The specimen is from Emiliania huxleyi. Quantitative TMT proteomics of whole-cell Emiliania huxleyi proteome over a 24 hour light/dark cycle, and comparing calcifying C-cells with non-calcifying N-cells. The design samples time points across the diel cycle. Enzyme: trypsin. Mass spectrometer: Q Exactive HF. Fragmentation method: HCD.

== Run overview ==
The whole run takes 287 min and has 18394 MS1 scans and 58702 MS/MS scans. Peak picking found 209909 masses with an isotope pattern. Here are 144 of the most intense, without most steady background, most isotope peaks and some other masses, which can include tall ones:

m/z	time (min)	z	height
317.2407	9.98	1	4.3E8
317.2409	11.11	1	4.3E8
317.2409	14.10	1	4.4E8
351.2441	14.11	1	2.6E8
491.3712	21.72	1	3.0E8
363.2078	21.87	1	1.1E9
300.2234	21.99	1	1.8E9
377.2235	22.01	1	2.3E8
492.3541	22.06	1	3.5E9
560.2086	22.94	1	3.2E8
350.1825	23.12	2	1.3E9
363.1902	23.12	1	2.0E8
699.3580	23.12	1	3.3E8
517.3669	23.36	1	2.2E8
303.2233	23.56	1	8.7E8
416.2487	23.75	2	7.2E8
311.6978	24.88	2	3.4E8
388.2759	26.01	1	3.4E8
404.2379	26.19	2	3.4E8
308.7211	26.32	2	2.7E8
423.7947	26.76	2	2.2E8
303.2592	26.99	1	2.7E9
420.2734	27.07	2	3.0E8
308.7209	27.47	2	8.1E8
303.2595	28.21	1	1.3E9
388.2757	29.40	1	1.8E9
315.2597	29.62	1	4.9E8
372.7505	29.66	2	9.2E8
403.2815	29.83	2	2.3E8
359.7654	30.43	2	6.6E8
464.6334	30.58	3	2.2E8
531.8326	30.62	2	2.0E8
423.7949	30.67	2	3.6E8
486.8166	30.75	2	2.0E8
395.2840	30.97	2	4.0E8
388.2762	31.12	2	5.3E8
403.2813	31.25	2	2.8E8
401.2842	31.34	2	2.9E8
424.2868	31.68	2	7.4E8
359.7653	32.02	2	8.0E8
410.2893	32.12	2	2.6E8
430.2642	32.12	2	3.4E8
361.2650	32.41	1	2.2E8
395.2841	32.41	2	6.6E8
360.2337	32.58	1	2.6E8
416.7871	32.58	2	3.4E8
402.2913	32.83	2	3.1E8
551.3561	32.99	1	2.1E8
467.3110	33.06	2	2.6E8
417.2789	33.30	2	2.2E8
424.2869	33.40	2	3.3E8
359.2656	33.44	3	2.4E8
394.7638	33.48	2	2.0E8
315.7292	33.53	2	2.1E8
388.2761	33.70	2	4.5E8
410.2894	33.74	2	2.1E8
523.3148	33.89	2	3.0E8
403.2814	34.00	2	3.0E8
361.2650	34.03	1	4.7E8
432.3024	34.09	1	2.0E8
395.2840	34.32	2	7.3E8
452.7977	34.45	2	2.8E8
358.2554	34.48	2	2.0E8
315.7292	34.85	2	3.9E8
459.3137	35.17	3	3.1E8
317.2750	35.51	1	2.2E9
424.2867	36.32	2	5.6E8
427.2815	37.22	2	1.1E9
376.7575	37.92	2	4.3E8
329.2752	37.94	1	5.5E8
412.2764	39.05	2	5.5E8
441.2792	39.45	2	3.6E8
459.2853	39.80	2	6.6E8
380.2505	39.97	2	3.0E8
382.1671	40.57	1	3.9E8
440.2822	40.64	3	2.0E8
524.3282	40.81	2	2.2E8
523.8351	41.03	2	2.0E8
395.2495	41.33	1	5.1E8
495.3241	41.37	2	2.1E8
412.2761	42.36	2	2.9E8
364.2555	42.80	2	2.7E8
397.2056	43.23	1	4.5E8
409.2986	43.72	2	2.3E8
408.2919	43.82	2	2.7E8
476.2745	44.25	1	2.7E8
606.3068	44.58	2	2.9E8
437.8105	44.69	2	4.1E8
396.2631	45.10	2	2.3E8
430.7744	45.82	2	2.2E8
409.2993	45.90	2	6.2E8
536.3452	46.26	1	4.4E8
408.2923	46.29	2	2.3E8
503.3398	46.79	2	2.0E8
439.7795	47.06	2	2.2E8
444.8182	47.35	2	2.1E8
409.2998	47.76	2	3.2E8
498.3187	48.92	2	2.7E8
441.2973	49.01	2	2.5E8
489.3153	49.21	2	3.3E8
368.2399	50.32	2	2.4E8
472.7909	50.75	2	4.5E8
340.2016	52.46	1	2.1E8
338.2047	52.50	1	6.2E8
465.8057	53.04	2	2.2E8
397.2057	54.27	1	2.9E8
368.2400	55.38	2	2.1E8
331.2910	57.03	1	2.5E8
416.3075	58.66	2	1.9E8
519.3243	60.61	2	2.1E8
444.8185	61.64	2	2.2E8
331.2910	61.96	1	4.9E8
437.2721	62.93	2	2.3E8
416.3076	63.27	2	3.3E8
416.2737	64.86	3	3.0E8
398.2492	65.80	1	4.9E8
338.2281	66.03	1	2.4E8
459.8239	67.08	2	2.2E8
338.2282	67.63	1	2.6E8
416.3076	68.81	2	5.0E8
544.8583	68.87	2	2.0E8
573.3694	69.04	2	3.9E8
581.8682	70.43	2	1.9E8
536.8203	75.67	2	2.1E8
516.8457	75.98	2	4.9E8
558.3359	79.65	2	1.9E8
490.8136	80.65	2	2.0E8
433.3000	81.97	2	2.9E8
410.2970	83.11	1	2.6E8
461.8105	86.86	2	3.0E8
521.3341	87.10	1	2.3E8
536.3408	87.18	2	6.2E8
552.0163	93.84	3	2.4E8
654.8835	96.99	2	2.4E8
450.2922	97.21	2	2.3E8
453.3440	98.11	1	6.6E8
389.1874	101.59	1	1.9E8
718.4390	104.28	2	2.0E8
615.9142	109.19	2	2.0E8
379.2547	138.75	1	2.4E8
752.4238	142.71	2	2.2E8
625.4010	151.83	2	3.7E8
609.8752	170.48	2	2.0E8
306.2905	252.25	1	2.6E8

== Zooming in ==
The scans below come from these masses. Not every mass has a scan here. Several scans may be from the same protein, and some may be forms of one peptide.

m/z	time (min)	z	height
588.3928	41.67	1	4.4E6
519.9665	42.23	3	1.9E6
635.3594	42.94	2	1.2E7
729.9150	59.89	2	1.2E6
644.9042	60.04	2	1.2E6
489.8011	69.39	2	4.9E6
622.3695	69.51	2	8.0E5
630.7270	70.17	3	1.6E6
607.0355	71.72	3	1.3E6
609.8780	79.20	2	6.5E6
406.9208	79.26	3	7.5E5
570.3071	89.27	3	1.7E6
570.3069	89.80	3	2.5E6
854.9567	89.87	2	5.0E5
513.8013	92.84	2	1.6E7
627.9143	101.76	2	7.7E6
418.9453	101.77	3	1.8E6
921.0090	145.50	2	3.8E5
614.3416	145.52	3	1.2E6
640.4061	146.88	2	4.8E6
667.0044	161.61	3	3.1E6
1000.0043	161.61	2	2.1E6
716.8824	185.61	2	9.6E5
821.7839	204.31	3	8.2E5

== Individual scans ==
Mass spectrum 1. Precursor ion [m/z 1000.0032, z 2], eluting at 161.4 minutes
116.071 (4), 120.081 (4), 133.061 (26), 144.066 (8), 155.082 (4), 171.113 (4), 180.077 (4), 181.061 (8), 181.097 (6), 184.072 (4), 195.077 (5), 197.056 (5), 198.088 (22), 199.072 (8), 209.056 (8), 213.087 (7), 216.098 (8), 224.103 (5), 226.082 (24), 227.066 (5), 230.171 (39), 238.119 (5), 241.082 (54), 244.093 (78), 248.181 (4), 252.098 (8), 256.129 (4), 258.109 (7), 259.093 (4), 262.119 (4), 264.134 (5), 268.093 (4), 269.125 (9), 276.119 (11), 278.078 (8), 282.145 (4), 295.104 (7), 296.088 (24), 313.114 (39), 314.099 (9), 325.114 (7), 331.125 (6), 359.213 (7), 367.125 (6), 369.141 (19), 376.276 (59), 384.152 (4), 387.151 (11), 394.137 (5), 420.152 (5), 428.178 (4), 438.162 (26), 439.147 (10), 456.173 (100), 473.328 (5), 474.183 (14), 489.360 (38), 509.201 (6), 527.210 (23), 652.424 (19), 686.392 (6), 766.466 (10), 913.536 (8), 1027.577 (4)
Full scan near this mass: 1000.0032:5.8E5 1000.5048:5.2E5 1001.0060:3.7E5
Peak assignments: y1 (376.276), y2 (489.360), y3 (652.424), y4 (766.466), y5 (913.536), y6 (1027.577), b1 (144.066), b2 (259.093), b3 (387.151), b4 (474.183), b2-H2O (241.082), b3-H2O (369.141), b4-H2O (456.173), b5-H2O (527.210), a1 (116.071), internal GP (155.082), internal QS-H2O (198.088), internal QS (216.098), internal GPT-H2O (238.119), internal DQ (244.093), internal GPT (256.129), internal NF (262.119), internal DQS-H2O (313.114), internal DQS (331.125), imm. F (120.081), tag ion (230.171)
Rank 1: [Acetyl]-TDQSAAGPTTNFNYLK[TMT6plex]
Match confidence: 99%
Alternatives: n/a
Source protein: Peptidase C14 caspase domain-containing protein (EHUX00137_LOCUS22872, A0A6V2SCC4)

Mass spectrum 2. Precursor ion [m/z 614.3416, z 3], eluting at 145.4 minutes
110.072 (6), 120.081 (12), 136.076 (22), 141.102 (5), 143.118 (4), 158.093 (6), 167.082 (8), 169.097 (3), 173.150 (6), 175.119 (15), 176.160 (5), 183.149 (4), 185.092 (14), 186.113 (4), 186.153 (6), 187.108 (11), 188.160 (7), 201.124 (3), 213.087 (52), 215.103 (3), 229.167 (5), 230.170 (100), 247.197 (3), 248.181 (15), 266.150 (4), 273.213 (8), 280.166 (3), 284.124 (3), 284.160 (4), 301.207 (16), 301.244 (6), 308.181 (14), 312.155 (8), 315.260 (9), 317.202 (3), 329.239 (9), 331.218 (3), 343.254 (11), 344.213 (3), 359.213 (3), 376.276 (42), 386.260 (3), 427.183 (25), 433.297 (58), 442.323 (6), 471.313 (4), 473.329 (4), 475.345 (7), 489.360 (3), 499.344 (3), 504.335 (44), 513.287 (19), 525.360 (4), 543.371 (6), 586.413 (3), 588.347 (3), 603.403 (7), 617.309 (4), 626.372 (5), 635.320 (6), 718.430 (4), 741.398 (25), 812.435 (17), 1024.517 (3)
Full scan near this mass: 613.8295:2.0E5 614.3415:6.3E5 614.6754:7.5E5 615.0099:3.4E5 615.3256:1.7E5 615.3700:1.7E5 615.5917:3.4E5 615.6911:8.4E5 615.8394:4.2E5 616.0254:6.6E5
Peak assignments: y1 (376.276), y2 (433.297), y3 (504.335), y4 (603.403), y5 (718.430), b1 (301.207), b3 (513.287), b4 (626.372), b5 (741.398), b6 (812.435), b8 (1024.517), a1 (273.213), internal DAP (284.124), internal PDV (312.155), internal PDVD (427.183), tag ion (230.170)
Rank 1: [TMT6plex]-APDIDAPDVDVAGK[TMT6plex]
Match confidence: 99%
Alternatives: n/a
Source protein: Uncharacterized protein (EMIHUDRAFT_440049, R1FID4)

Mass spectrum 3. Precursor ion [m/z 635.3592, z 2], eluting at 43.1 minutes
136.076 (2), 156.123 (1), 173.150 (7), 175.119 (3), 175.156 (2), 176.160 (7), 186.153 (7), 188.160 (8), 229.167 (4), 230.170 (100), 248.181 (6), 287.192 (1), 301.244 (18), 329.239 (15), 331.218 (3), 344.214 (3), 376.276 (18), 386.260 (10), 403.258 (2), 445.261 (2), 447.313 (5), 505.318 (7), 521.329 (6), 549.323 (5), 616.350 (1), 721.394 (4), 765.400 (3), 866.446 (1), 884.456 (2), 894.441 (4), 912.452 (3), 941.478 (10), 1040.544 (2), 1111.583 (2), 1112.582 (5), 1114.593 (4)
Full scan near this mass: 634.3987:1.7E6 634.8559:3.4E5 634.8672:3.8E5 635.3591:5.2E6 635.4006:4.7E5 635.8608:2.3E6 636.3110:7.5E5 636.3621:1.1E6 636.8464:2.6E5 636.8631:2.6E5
Peak assignments: y1 (376.276), y2 (505.318), y4 (721.394), y5 (884.456), y6 (941.478), b1 (329.239), b2 (386.260), b3 (549.323), b5 (765.400), b6 (894.441), y3-H2O (616.350), y5-H2O (866.446), a1 (301.244), a3 (521.329), imm. Y (136.076), tag ion (230.170)
Rank 1: [TMT6plex]-VGYSEEK[TMT6plex]
Match confidence: 80%
Alternatives: n/a
Source protein: Peptidase C14 caspase domain-containing protein (EHUX00137_LOCUS22872, A0A6V2SCC4), if the peptide is right

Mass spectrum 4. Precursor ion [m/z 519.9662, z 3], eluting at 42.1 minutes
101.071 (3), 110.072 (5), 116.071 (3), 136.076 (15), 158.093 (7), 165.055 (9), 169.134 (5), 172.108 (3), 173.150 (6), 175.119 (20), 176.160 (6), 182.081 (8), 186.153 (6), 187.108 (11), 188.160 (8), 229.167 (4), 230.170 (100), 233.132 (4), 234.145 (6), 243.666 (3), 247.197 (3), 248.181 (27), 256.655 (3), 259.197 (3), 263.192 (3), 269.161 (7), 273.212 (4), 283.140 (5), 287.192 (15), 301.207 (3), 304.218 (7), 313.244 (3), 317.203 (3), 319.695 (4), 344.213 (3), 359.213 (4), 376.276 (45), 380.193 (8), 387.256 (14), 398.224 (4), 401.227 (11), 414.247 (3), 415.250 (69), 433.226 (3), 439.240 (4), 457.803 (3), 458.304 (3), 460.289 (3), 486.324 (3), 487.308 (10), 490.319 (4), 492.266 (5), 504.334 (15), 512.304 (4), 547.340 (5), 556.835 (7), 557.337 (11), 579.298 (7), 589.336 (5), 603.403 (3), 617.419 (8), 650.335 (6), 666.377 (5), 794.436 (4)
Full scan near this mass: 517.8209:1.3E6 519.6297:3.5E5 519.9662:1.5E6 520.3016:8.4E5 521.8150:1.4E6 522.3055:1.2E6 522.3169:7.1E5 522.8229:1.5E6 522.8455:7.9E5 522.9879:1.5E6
Peak assignments: y1 (376.276), y2 (504.334), y3 (617.419), b1 (287.192), b2 (415.250), b3 (512.304), b5 (666.377), b6 (794.436), y2-H2O (486.324), y2-NH3 (487.308), b2-NH3 (398.224), a1 (259.197), a2 (387.256), internal PGQ (283.140), internal QPPG (380.193), imm. Q (101.071), tag ion (230.170)
Rank 1: [TMT6plex]-GQPPGQM[Oxidation]LQK[TMT6plex]
Match confidence: 99%
Alternatives: n/a
Source protein: Peptidase C14 caspase domain-containing protein (EHUX00137_LOCUS22872, A0A6V2SCC4)

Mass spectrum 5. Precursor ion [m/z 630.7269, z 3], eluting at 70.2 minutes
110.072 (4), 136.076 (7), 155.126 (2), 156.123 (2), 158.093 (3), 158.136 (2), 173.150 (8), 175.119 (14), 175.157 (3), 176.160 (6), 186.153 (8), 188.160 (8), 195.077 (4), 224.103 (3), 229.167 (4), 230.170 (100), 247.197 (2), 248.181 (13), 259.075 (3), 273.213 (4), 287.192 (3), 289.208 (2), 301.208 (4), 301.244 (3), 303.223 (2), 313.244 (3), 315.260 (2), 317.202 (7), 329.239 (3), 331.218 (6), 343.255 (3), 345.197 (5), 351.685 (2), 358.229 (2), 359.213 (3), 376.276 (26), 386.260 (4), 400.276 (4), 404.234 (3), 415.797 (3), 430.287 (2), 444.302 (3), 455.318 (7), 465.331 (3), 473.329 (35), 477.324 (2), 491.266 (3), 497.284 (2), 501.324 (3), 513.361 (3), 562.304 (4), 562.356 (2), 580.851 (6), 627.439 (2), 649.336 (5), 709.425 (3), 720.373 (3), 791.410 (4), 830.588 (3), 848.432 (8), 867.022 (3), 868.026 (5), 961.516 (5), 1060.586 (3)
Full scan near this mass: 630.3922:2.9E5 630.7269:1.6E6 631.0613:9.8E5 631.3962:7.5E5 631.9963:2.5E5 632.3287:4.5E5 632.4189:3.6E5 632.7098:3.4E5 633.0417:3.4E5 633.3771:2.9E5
Peak assignments: y1 (376.276), y2 (473.329), y3 (830.588), y3(2+) (415.797), y4(2+) (465.331), b1 (317.202), b2 (404.234), b3 (491.266), b4 (562.304), b5 (649.336), b6 (720.373), b7 (791.410), b8 (848.432), b9 (961.516), b10 (1060.586), b11(2+) (709.425), y2-H2O (455.318), y5-NH3(2+) (513.361), a1 (289.208), internal GLVK[TMT6plex] (627.439), tag ion (230.170)
Rank 1: [TMT6plex]-SSSASAAGLVK[TMT6plex]PK[TMT6plex]
Match confidence: 99%
Alternatives: n/a
Source protein: Uncharacterized protein (EHUX00137_LOCUS35234, A0A7S3TAT1)

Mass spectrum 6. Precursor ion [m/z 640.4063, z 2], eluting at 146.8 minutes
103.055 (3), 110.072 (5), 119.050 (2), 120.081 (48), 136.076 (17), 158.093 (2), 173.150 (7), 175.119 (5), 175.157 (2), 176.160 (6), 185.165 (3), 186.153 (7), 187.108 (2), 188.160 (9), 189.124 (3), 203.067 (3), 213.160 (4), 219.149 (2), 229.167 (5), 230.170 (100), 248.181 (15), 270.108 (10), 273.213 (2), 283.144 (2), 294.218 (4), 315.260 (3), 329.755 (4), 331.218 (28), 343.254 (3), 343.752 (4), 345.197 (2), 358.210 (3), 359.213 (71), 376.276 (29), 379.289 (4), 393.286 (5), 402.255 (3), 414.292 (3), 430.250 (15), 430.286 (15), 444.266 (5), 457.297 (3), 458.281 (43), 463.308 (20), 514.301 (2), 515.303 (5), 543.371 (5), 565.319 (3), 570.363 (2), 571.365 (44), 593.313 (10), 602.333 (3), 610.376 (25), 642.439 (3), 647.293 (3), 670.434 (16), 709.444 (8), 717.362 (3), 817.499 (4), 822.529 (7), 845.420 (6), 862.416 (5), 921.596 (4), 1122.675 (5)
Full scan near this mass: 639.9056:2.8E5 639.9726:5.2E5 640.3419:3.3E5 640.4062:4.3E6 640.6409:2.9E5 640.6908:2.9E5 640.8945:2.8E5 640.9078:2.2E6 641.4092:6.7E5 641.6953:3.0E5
Peak assignments: y1 (376.276), y2 (463.308), y3 (610.376), y4 (709.444), y5 (822.529), y6 (921.596), b1 (359.213), b2 (458.281), b3 (571.365), b4 (670.434), b5 (817.499), a1 (331.218), a2 (430.286), a3 (543.371), a4 (642.439), internal VL-CO (185.165), internal VL (213.160), imm. F (120.081), tag ion (230.170)
Rank 1: [TMT6plex]-EVLVFSK[TMT6plex]
Match confidence: 99%
Alternatives: n/a
Source protein: Peptidase C14 caspase domain-containing protein (EHUX00137_LOCUS22872, A0A6V2SCC4)

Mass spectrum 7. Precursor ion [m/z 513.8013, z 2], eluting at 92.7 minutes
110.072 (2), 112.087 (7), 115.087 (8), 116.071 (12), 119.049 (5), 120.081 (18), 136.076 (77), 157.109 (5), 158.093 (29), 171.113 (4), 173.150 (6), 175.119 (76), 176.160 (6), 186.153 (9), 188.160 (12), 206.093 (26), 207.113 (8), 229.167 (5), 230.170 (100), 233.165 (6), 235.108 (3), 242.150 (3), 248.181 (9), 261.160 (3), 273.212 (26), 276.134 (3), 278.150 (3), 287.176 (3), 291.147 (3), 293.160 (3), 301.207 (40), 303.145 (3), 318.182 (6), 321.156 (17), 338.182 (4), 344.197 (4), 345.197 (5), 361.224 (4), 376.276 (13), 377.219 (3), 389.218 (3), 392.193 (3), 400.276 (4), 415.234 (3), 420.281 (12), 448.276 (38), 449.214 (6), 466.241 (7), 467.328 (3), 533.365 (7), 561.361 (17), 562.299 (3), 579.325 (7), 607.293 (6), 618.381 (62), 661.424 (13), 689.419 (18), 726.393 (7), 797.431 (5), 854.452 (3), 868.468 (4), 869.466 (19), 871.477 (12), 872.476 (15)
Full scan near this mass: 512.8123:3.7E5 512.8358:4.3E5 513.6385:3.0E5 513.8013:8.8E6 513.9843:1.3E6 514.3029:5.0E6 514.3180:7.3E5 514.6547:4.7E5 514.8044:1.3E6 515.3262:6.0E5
Peak assignments: y1 (175.119), y2 (338.182), y4 (466.241), y5 (579.325), y6 (726.393), b1 (301.207), b2 (448.276), b3 (561.361), b4 (618.381), b5 (689.419), y1-H2O (157.109), y1-NH3 (158.093), y2-NH3 (321.156), y3-NH3 (392.193), y4-NH3 (449.214), y5-NH3 (562.299), a1 (273.212), a2 (420.281), a3 (533.365), a5 (661.424), internal LG (171.113), internal AY-CO (207.113), internal FL-CO (233.165), internal AY (235.108), internal LGA (242.150), internal FL (261.160), internal FLG (318.182), internal FLGA (389.218), imm. R-NH3 (112.087), imm. F (120.081), imm. Y (136.076), tag ion (230.170)
Rank 1: [TMT6plex]-AFLGAYR
Match confidence: 99%
Alternatives: n/a
Source protein: Peptidase C14 caspase domain-containing protein (EHUX00137_LOCUS22872, A0A6V2SCC4)

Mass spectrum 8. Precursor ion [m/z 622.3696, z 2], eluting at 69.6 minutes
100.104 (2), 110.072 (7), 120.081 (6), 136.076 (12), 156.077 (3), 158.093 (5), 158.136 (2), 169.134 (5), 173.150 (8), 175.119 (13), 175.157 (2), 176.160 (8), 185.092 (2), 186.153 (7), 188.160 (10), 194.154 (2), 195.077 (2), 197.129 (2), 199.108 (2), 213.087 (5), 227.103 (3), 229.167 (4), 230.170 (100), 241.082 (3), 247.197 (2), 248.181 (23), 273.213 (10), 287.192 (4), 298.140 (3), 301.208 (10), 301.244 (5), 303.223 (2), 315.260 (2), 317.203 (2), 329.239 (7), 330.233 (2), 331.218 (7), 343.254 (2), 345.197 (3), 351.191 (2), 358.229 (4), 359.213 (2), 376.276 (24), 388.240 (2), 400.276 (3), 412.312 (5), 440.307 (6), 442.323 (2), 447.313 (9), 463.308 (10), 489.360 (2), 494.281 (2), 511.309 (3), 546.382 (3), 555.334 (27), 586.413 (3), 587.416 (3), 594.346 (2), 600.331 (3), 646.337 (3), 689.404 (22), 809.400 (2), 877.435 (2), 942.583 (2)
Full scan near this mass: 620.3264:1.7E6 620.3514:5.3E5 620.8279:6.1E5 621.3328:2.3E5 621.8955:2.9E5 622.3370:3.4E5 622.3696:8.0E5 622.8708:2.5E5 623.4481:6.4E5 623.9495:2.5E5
Peak assignments: no ion series assigned
Rank 1: unknown

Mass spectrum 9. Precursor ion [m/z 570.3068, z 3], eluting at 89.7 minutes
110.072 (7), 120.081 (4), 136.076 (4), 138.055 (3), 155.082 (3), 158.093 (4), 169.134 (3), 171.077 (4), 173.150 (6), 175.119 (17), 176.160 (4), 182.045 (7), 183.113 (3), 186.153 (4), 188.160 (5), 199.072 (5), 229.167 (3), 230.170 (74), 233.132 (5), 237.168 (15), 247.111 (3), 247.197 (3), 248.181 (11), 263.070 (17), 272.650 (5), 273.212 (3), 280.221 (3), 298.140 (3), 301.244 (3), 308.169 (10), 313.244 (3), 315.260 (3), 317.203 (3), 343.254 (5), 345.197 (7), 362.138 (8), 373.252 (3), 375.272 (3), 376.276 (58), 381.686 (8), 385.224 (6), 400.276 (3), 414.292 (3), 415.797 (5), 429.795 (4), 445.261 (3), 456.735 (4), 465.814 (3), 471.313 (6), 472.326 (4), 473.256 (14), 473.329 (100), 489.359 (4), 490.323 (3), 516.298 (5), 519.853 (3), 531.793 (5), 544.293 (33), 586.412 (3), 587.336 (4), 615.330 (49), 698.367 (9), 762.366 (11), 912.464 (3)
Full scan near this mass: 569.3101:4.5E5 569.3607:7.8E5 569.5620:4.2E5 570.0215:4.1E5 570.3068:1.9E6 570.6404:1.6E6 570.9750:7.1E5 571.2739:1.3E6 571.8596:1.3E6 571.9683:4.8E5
Peak assignments: y1 (376.276), y2 (473.329), y2(2+) (237.168), y3 (586.412), b1 (345.197), b2 (473.256), b3 (544.293), b4 (615.330), b5 (762.366), b5-CH4SO (698.367), b7-CH4SO (912.464), a1 (317.203), a2 (445.261), a3 (516.298), a4 (587.336), internal M[Oxidation]V (247.111), internal DM[Oxidation] (263.070), internal M[Oxidation]VD (362.138), tag ion (230.170)
Rank 1: [TMT6plex]-DQAAM[Oxidation]VDM[Oxidation]LPK[TMT6plex]
Match confidence: 99%
Alternatives: n/a
Source protein: Peptidase C14 caspase domain-containing protein (EHUX00137_LOCUS22872, A0A6V2SCC4)

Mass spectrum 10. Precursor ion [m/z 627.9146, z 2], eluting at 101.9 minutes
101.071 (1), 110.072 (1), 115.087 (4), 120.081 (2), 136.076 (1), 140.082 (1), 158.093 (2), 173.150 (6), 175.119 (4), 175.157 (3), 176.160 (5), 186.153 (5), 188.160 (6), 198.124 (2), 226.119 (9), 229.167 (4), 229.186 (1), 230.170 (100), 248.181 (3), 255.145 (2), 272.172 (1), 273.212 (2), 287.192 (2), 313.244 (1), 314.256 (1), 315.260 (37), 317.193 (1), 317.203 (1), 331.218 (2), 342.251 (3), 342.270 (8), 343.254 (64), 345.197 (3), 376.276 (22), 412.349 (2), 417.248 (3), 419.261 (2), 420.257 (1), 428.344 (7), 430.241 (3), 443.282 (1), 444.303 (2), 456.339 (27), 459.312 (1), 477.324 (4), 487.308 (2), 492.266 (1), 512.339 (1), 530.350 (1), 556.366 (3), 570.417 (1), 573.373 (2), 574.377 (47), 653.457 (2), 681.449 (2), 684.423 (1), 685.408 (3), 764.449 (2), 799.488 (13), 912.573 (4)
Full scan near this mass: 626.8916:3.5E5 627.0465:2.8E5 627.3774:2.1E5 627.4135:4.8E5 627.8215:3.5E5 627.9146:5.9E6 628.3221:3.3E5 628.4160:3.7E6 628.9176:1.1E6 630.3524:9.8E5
Peak assignments: y1 (376.276), y2 (477.324), y3 (574.377), y5 (799.488), y6 (912.573), b1 (343.254), b2 (456.339), b4 (681.449), y2-H2O (459.312), y3-H2O (556.366), y4-H2O (684.423), y4-NH3 (685.408), a1 (315.260), a2 (428.344), a4 (653.457), internal PQ-CO (198.124), internal PQ (226.119), imm. Q (101.071), tag ion (230.170)
Rank 1: [TMT6plex]-ILPQPTK[TMT6plex]
Match confidence: 95%
Alternatives: n/a
Source protein: Peptidase C14 caspase domain-containing protein (EHUX00137_LOCUS22872, A0A6V2SCC4)

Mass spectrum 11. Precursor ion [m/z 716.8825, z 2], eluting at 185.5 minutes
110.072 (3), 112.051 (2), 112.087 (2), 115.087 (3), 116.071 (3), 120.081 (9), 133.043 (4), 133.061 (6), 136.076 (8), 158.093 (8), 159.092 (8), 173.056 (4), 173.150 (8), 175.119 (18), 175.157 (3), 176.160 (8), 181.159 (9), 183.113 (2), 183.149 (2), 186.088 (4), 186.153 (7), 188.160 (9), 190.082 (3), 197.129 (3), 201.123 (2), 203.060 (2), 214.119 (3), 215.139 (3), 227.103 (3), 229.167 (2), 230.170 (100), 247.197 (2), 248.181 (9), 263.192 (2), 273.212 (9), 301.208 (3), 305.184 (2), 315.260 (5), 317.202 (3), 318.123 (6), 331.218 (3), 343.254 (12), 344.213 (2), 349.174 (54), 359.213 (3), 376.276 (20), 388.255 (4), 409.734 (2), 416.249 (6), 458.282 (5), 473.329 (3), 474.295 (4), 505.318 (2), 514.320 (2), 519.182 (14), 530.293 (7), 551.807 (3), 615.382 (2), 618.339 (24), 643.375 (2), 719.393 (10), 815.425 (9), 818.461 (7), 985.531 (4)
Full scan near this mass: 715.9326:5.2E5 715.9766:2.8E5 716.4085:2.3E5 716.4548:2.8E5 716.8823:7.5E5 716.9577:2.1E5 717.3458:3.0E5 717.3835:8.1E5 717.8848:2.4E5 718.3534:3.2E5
Peak assignments: y1 (175.119), y5 (618.339), b1 (416.249), b2 (530.293), b3 (643.375), b5 (815.425), b7 (985.531), y1-NH3 (158.093), y2-NH3 (318.123), a1 (388.255), a3 (615.382), imm. R-NH3 (112.087), imm. C(cam) (133.043), imm. W (159.092), tag ion (230.170)
Rank 1: [TMT6plex]-WNLGDLGLC[Carbamidomethyl]R
Match confidence: 99%
Alternatives: n/a
Source protein: Uncharacterized protein (EHUX00137_LOCUS3326, A0A7S3VZU2)

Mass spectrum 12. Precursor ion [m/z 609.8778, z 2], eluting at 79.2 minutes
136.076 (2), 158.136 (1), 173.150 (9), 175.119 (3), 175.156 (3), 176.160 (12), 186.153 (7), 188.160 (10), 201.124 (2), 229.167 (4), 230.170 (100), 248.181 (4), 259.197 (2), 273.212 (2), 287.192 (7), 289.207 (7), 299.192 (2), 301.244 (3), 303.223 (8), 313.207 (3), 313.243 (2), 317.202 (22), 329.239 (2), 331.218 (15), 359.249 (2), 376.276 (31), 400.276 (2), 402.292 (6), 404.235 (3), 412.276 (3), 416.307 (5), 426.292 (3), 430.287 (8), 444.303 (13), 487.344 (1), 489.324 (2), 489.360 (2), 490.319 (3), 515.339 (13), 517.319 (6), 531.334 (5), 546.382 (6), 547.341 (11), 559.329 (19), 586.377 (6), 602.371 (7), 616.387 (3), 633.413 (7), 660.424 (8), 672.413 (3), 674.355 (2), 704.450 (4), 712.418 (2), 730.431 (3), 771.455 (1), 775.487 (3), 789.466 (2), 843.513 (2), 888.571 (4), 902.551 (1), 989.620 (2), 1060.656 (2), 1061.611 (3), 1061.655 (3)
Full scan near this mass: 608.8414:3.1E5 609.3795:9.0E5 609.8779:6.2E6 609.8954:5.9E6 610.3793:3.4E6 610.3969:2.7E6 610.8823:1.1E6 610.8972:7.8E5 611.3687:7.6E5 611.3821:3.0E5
Peak assignments: y1 (376.276), y2 (490.319), y3 (547.341), y4 (660.424), y5 (789.466), y6 (902.551), b1 (317.202), b2 (430.287), b3 (559.329), b4 (672.413), y1-NH3 (359.249), y5-H2O (771.455), b2-H2O (412.276), a1 (289.207), a2 (402.292), a3 (531.334), tag ion (230.170)
Rank 1: [TMT6plex]-SIEIGNK[TMT6plex]
Match confidence: 99%
Alternatives: n/a
Source protein: Peptidase C14 caspase domain-containing protein (EHUX00137_LOCUS22872, A0A6V2SCC4)
Probable second peptide in the scan: [TMT6plex]-TLAASGIK[TMT6plex] (2+, m/z 609.90): b2 (444.303), y2 (489.360), b3 (515.339), y3 (546.382), b4 (586.377), y4 (633.413), y5 (704.450), b6 (730.431), y6 (775.487), b7 (843.513), y7 (888.571)

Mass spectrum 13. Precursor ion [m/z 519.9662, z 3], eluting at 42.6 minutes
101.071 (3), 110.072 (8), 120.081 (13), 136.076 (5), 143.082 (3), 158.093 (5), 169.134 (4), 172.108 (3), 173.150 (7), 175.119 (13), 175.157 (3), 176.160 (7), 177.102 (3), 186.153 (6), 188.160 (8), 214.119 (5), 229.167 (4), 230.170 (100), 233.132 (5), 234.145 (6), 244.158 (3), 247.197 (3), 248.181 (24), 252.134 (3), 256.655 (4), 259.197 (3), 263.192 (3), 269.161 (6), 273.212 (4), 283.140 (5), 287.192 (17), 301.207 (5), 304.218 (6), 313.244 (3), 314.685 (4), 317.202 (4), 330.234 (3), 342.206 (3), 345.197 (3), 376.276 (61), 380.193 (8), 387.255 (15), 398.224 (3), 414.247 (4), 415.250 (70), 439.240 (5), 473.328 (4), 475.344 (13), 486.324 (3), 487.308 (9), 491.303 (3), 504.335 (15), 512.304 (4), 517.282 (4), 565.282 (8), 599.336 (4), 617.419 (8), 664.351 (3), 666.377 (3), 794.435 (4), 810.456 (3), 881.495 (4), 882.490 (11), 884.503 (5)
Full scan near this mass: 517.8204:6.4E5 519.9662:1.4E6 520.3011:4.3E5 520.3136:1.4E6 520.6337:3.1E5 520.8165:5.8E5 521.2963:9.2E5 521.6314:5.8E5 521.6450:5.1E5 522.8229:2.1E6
The same precursor as scan 4. Shared peaks include scan 4's b1, b2, b3, b5, b6, y1, y2 and y3.
Peak assignments: y1 (376.276), y2 (504.335), y3 (617.419), b1 (287.192), b2 (415.250), b3 (512.304), b5 (666.377), b6 (794.435), y2-H2O (486.324), y2-NH3 (487.308), y2-NH3(2+) (244.158), b2-NH3 (398.224), a1 (259.197), a2 (387.255), internal PPG (252.134), internal PGQ (283.140), internal QPPG (380.193), imm. Q (101.071), tag ion (230.170)
Rank 1: [TMT6plex]-GQPPGQM[Oxidation]LQK[TMT6plex]
Match confidence: 99%
Alternatives: n/a
Source protein: Peptidase C14 caspase domain-containing protein (EHUX00137_LOCUS22872, A0A6V2SCC4)

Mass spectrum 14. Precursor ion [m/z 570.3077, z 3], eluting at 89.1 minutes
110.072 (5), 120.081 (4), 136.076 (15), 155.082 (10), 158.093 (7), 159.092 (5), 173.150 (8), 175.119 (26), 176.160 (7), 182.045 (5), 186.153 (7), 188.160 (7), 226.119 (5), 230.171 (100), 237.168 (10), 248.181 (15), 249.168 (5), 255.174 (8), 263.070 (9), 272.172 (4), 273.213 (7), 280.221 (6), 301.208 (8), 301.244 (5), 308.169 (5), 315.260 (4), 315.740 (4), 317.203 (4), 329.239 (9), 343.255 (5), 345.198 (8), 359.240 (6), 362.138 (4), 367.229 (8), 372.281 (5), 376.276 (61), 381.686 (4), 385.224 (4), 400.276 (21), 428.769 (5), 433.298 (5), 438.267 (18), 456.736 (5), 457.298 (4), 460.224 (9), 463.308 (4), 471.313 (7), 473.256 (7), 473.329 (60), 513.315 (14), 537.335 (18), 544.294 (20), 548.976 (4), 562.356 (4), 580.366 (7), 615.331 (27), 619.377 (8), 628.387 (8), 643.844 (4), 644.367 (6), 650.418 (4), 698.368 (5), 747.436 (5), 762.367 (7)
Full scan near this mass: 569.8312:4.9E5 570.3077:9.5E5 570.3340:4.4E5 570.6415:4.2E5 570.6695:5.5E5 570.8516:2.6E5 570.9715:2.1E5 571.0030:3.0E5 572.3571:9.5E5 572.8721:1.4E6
The same precursor as scan 9. The peaks in common include that scan's b1, b2, b3, b4, b5, y1, y2 and y2(2+).
Peak assignments: y1 (376.276), y2 (473.329), y2(2+) (237.168), y4(2+) (367.229), b1 (345.198), b2 (473.256), b3 (544.294), b4 (615.331), b5 (762.367), b5-CH4SO (698.368), a1 (317.203), precursor-CH4SO(3+) (548.976), internal M[Oxidation]VD (362.138), tag ion (230.171)
Rank 1: [TMT6plex]-DQAAM[Oxidation]VDM[Oxidation]LPK[TMT6plex]
Match confidence: 99%
Alternatives: n/a
Source protein: Peptidase C14 caspase domain-containing protein (EHUX00137_LOCUS22872, A0A6V2SCC4)

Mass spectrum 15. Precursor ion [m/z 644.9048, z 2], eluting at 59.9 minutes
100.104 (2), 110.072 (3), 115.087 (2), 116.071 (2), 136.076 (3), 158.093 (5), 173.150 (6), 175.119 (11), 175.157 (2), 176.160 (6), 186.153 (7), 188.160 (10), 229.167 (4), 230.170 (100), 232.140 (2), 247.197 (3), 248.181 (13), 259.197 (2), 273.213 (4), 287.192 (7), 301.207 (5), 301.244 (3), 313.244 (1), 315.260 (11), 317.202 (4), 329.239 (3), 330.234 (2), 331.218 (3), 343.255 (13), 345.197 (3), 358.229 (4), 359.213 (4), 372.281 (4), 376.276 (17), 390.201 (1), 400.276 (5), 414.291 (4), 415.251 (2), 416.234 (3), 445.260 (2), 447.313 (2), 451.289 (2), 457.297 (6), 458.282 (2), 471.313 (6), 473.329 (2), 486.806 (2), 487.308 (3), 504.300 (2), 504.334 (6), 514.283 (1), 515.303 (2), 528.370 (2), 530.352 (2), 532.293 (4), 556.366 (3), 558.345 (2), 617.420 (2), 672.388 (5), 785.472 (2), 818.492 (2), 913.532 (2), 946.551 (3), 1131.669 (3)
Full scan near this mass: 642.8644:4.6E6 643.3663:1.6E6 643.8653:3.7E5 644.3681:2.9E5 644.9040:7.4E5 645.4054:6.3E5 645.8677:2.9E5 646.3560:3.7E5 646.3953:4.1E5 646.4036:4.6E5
Peak assignments: y1 (376.276), y2 (504.334), y3 (617.420), y5 (818.492), y6 (946.551), b1 (343.255), b2 (471.313), b3 (558.345), b4 (672.388), b5 (785.472), b6 (913.532), y2-NH3 (487.308), a1 (315.260), a3 (530.352), tag ion (230.170)
Rank 1: [TMT6plex]-IQSNIQK[TMT6plex]
Match confidence: 95%
Alternatives: n/a
Source protein: Uncharacterized protein (EMIHUDRAFT_440049, R1FID4)

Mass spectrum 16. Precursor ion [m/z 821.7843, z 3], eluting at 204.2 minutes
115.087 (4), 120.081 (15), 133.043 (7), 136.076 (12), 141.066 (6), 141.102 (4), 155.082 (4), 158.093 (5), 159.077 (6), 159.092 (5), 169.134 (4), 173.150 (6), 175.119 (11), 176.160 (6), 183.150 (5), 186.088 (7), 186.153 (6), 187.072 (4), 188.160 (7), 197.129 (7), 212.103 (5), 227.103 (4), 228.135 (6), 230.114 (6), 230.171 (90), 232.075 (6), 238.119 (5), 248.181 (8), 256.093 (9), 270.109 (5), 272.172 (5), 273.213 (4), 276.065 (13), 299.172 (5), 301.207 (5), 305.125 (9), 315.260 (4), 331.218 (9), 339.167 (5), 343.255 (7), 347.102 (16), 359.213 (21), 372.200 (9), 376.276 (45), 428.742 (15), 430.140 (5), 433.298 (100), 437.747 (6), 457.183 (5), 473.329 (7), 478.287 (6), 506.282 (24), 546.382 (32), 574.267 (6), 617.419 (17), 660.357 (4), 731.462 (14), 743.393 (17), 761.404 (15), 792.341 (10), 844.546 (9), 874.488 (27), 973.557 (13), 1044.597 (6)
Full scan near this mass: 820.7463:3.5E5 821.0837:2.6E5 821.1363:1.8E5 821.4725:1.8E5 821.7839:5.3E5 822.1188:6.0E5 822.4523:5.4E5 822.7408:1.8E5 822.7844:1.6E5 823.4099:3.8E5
Peak assignments: y1 (376.276), y2 (433.298), y3 (546.382), y4 (617.419), y5 (731.462), y6 (844.546), b1 (359.213), b2 (506.282), b4 (660.357), b5 (761.404), b6 (874.488), b7 (973.557), b8 (1044.597), b5-H2O (743.393), a1 (331.218), a2 (478.287), internal GT-H2O (141.066), internal PG (155.082), internal NA-CO (158.093), internal GT (159.077), internal NA (186.088), internal DA (187.072), internal TQ-H2O (212.103), internal LN (228.135), internal TQ (230.114), internal AC[Carbamidomethyl] (232.075), internal C[Carbamidomethyl]D (276.065), internal LNA (299.172), internal AC[Carbamidomethyl]D (347.102), imm. F (120.081), imm. C(cam) (133.043), tag ion (230.171)
Rank 1: [TMT6plex]-EFPGTLVAC[Carbamidomethyl]DATQLNALGK[TMT6plex]
Match confidence: 99%
Alternatives: n/a
Source protein: Uncharacterized protein (EHUX00137_LOCUS3326, A0A7S3VZU2)

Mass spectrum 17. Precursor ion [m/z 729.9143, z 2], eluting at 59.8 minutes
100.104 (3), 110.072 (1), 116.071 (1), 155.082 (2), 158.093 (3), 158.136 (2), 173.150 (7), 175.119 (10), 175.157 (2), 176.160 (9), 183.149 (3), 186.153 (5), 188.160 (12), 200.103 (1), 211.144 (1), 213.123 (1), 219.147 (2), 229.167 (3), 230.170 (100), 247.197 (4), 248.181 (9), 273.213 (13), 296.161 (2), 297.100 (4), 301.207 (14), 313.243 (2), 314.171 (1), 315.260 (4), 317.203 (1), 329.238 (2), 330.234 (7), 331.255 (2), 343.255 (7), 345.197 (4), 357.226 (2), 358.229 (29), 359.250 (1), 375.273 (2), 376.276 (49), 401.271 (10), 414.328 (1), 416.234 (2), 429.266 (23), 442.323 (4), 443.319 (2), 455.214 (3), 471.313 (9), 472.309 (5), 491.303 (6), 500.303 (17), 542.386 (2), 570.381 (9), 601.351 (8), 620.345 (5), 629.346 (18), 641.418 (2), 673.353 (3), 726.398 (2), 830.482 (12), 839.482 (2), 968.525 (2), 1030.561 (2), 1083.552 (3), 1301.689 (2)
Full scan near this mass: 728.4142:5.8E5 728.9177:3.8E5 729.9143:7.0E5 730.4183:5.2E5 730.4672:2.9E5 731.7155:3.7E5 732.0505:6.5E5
Peak assignments: y1 (376.276), y2 (491.303), y3 (620.345), y5 (830.482), y7 (1030.561), b1 (301.207), b2 (358.229), b3 (429.266), b4 (500.303), b5 (629.346), b6 (726.398), b7 (839.482), b8 (968.525), b9 (1083.552), y1-NH3 (359.250), a1 (273.213), a2 (330.234), a3 (401.271), a4 (472.309), a5 (601.351), internal PI-CO (183.149), internal GAA (200.103), internal PI (211.144), internal PIED (455.214), tag ion (230.170)
Rank 1: [TMT6plex]-AGAAEPIEDK[TMT6plex]
Match confidence: 99%
Alternatives: n/a
Source protein: Uncharacterized protein (EMIHUDRAFT_440477, R1FU59)

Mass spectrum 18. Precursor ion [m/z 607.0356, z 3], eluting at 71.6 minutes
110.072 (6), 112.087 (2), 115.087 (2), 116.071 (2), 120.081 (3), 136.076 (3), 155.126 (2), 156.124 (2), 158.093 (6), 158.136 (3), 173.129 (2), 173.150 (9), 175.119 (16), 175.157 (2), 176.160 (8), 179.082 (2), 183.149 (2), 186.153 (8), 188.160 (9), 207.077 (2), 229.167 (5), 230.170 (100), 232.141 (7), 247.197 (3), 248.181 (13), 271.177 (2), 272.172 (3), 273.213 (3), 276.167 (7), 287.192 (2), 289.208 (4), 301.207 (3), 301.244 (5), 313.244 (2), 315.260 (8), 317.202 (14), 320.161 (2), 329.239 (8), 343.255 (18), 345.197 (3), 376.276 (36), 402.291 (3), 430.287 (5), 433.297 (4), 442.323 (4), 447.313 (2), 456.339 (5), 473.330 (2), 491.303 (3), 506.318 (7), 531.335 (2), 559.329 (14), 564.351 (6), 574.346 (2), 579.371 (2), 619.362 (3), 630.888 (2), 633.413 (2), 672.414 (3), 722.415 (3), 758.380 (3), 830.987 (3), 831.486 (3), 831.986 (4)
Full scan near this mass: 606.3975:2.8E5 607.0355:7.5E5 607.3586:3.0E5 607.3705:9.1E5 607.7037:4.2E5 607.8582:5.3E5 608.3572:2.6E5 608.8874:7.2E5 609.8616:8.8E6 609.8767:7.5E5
Against scan 12, the neutral mass is about 600.34 Da heavier. Recurring here: scan 12's b1, b2, b3, b4 and y1.
Peak assignments: y1 (376.276), y2 (491.303), y3 (619.362), y6(2+) (574.346), y7(2+) (630.888), b1 (317.202), b2 (430.287), b3 (559.329), b4 (672.414), b9(2+) (722.415), a1 (289.208), a2 (402.291), a3 (531.335), tag ion (230.170)
Rank 1: [TMT6plex]-SIEIGNK[TMT6plex]QDK[TMT6plex]
Match confidence: 99%
Alternatives: n/a
Source protein: Peptidase C14 caspase domain-containing protein (EHUX00137_LOCUS22872, A0A6V2SCC4)

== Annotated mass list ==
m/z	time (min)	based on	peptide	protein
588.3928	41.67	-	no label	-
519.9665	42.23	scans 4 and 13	[TMT6plex]-GQPPGQM[Oxidation]LQK[TMT6plex]	Peptidase C14 caspase domain-containing protein (A0A6V2SCC4)
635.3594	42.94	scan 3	[TMT6plex]-VGYSEEK[TMT6plex] (uncertain)	Peptidase C14 caspase domain-containing protein (A0A6V2SCC4), if the peptide is right
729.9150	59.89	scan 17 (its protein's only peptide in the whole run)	[TMT6plex]-AGAAEPIEDK[TMT6plex]	Uncharacterized protein (R1FU59) (rests on one peptide)
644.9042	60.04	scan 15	[TMT6plex]-IQSNIQK[TMT6plex]	Uncharacterized protein (R1FID4)
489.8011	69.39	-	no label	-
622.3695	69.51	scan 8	no label	-
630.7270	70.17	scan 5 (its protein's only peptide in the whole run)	[TMT6plex]-SSSASAAGLVK[TMT6plex]PK[TMT6plex]	Uncharacterized protein (A0A7S3TAT1) (rests on one peptide)
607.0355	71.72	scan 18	[TMT6plex]-SIEIGNK[TMT6plex]QDK[TMT6plex]	Peptidase C14 caspase domain-containing protein (A0A6V2SCC4)
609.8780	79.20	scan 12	[TMT6plex]-SIEIGNK[TMT6plex]	Peptidase C14 caspase domain-containing protein (A0A6V2SCC4)
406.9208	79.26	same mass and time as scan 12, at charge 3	[TMT6plex]-SIEIGNK[TMT6plex]	Peptidase C14 caspase domain-containing protein (A0A6V2SCC4)
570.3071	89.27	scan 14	[TMT6plex]-DQAAM[Oxidation]VDM[Oxidation]LPK[TMT6plex]	Peptidase C14 caspase domain-containing protein (A0A6V2SCC4)
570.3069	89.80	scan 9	[TMT6plex]-DQAAM[Oxidation]VDM[Oxidation]LPK[TMT6plex]	Peptidase C14 caspase domain-containing protein (A0A6V2SCC4)
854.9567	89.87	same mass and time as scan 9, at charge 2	[TMT6plex]-DQAAM[Oxidation]VDM[Oxidation]LPK[TMT6plex]	Peptidase C14 caspase domain-containing protein (A0A6V2SCC4)
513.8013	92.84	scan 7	[TMT6plex]-AFLGAYR	Peptidase C14 caspase domain-containing protein (A0A6V2SCC4)
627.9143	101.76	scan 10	[TMT6plex]-ILPQPTK[TMT6plex]	Peptidase C14 caspase domain-containing protein (A0A6V2SCC4)
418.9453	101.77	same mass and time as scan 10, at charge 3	[TMT6plex]-ILPQPTK[TMT6plex]	Peptidase C14 caspase domain-containing protein (A0A6V2SCC4)
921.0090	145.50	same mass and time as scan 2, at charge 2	[TMT6plex]-APDIDAPDVDVAGK[TMT6plex]	Uncharacterized protein (R1FID4)
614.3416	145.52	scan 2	[TMT6plex]-APDIDAPDVDVAGK[TMT6plex]	Uncharacterized protein (R1FID4)
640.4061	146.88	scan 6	[TMT6plex]-EVLVFSK[TMT6plex]	Peptidase C14 caspase domain-containing protein (A0A6V2SCC4)
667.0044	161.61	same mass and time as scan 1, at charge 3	[Acetyl]-TDQSAAGPTTNFNYLK[TMT6plex]	Peptidase C14 caspase domain-containing protein (A0A6V2SCC4)
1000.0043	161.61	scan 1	[Acetyl]-TDQSAAGPTTNFNYLK[TMT6plex]	Peptidase C14 caspase domain-containing protein (A0A6V2SCC4)
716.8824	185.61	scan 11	[TMT6plex]-WNLGDLGLC[Carbamidomethyl]R	Uncharacterized protein (A0A7S3VZU2)
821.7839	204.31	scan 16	[TMT6plex]-EFPGTLVAC[Carbamidomethyl]DATQLNALGK[TMT6plex]	Uncharacterized protein (A0A7S3VZU2)

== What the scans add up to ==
- Scans 1, 4, 6, 7, 9, 10, 12, 13, 14 and 18: 8 peptides of Peptidase C14 caspase domain-containing protein (EHUX00137_LOCUS22872, A0A6V2SCC4). These scans cover residues 13-28, 58-68, 160-166, 231-237, 239-248, 303-312 and 327-333 of its 349 residues. Scan 3 may belong here too.
- Scans 2 and 15: 2 peptides of Uncharacterized protein (EMIHUDRAFT_440049, R1FID4). These scans cover residues 54-60 and 269-282 of its 395 residues.
- Scans 11 and 16: 2 peptides of Uncharacterized protein (EHUX00137_LOCUS3326, A0A7S3VZU2). These scans cover residues 67-76 and 128-146 of its 183 residues.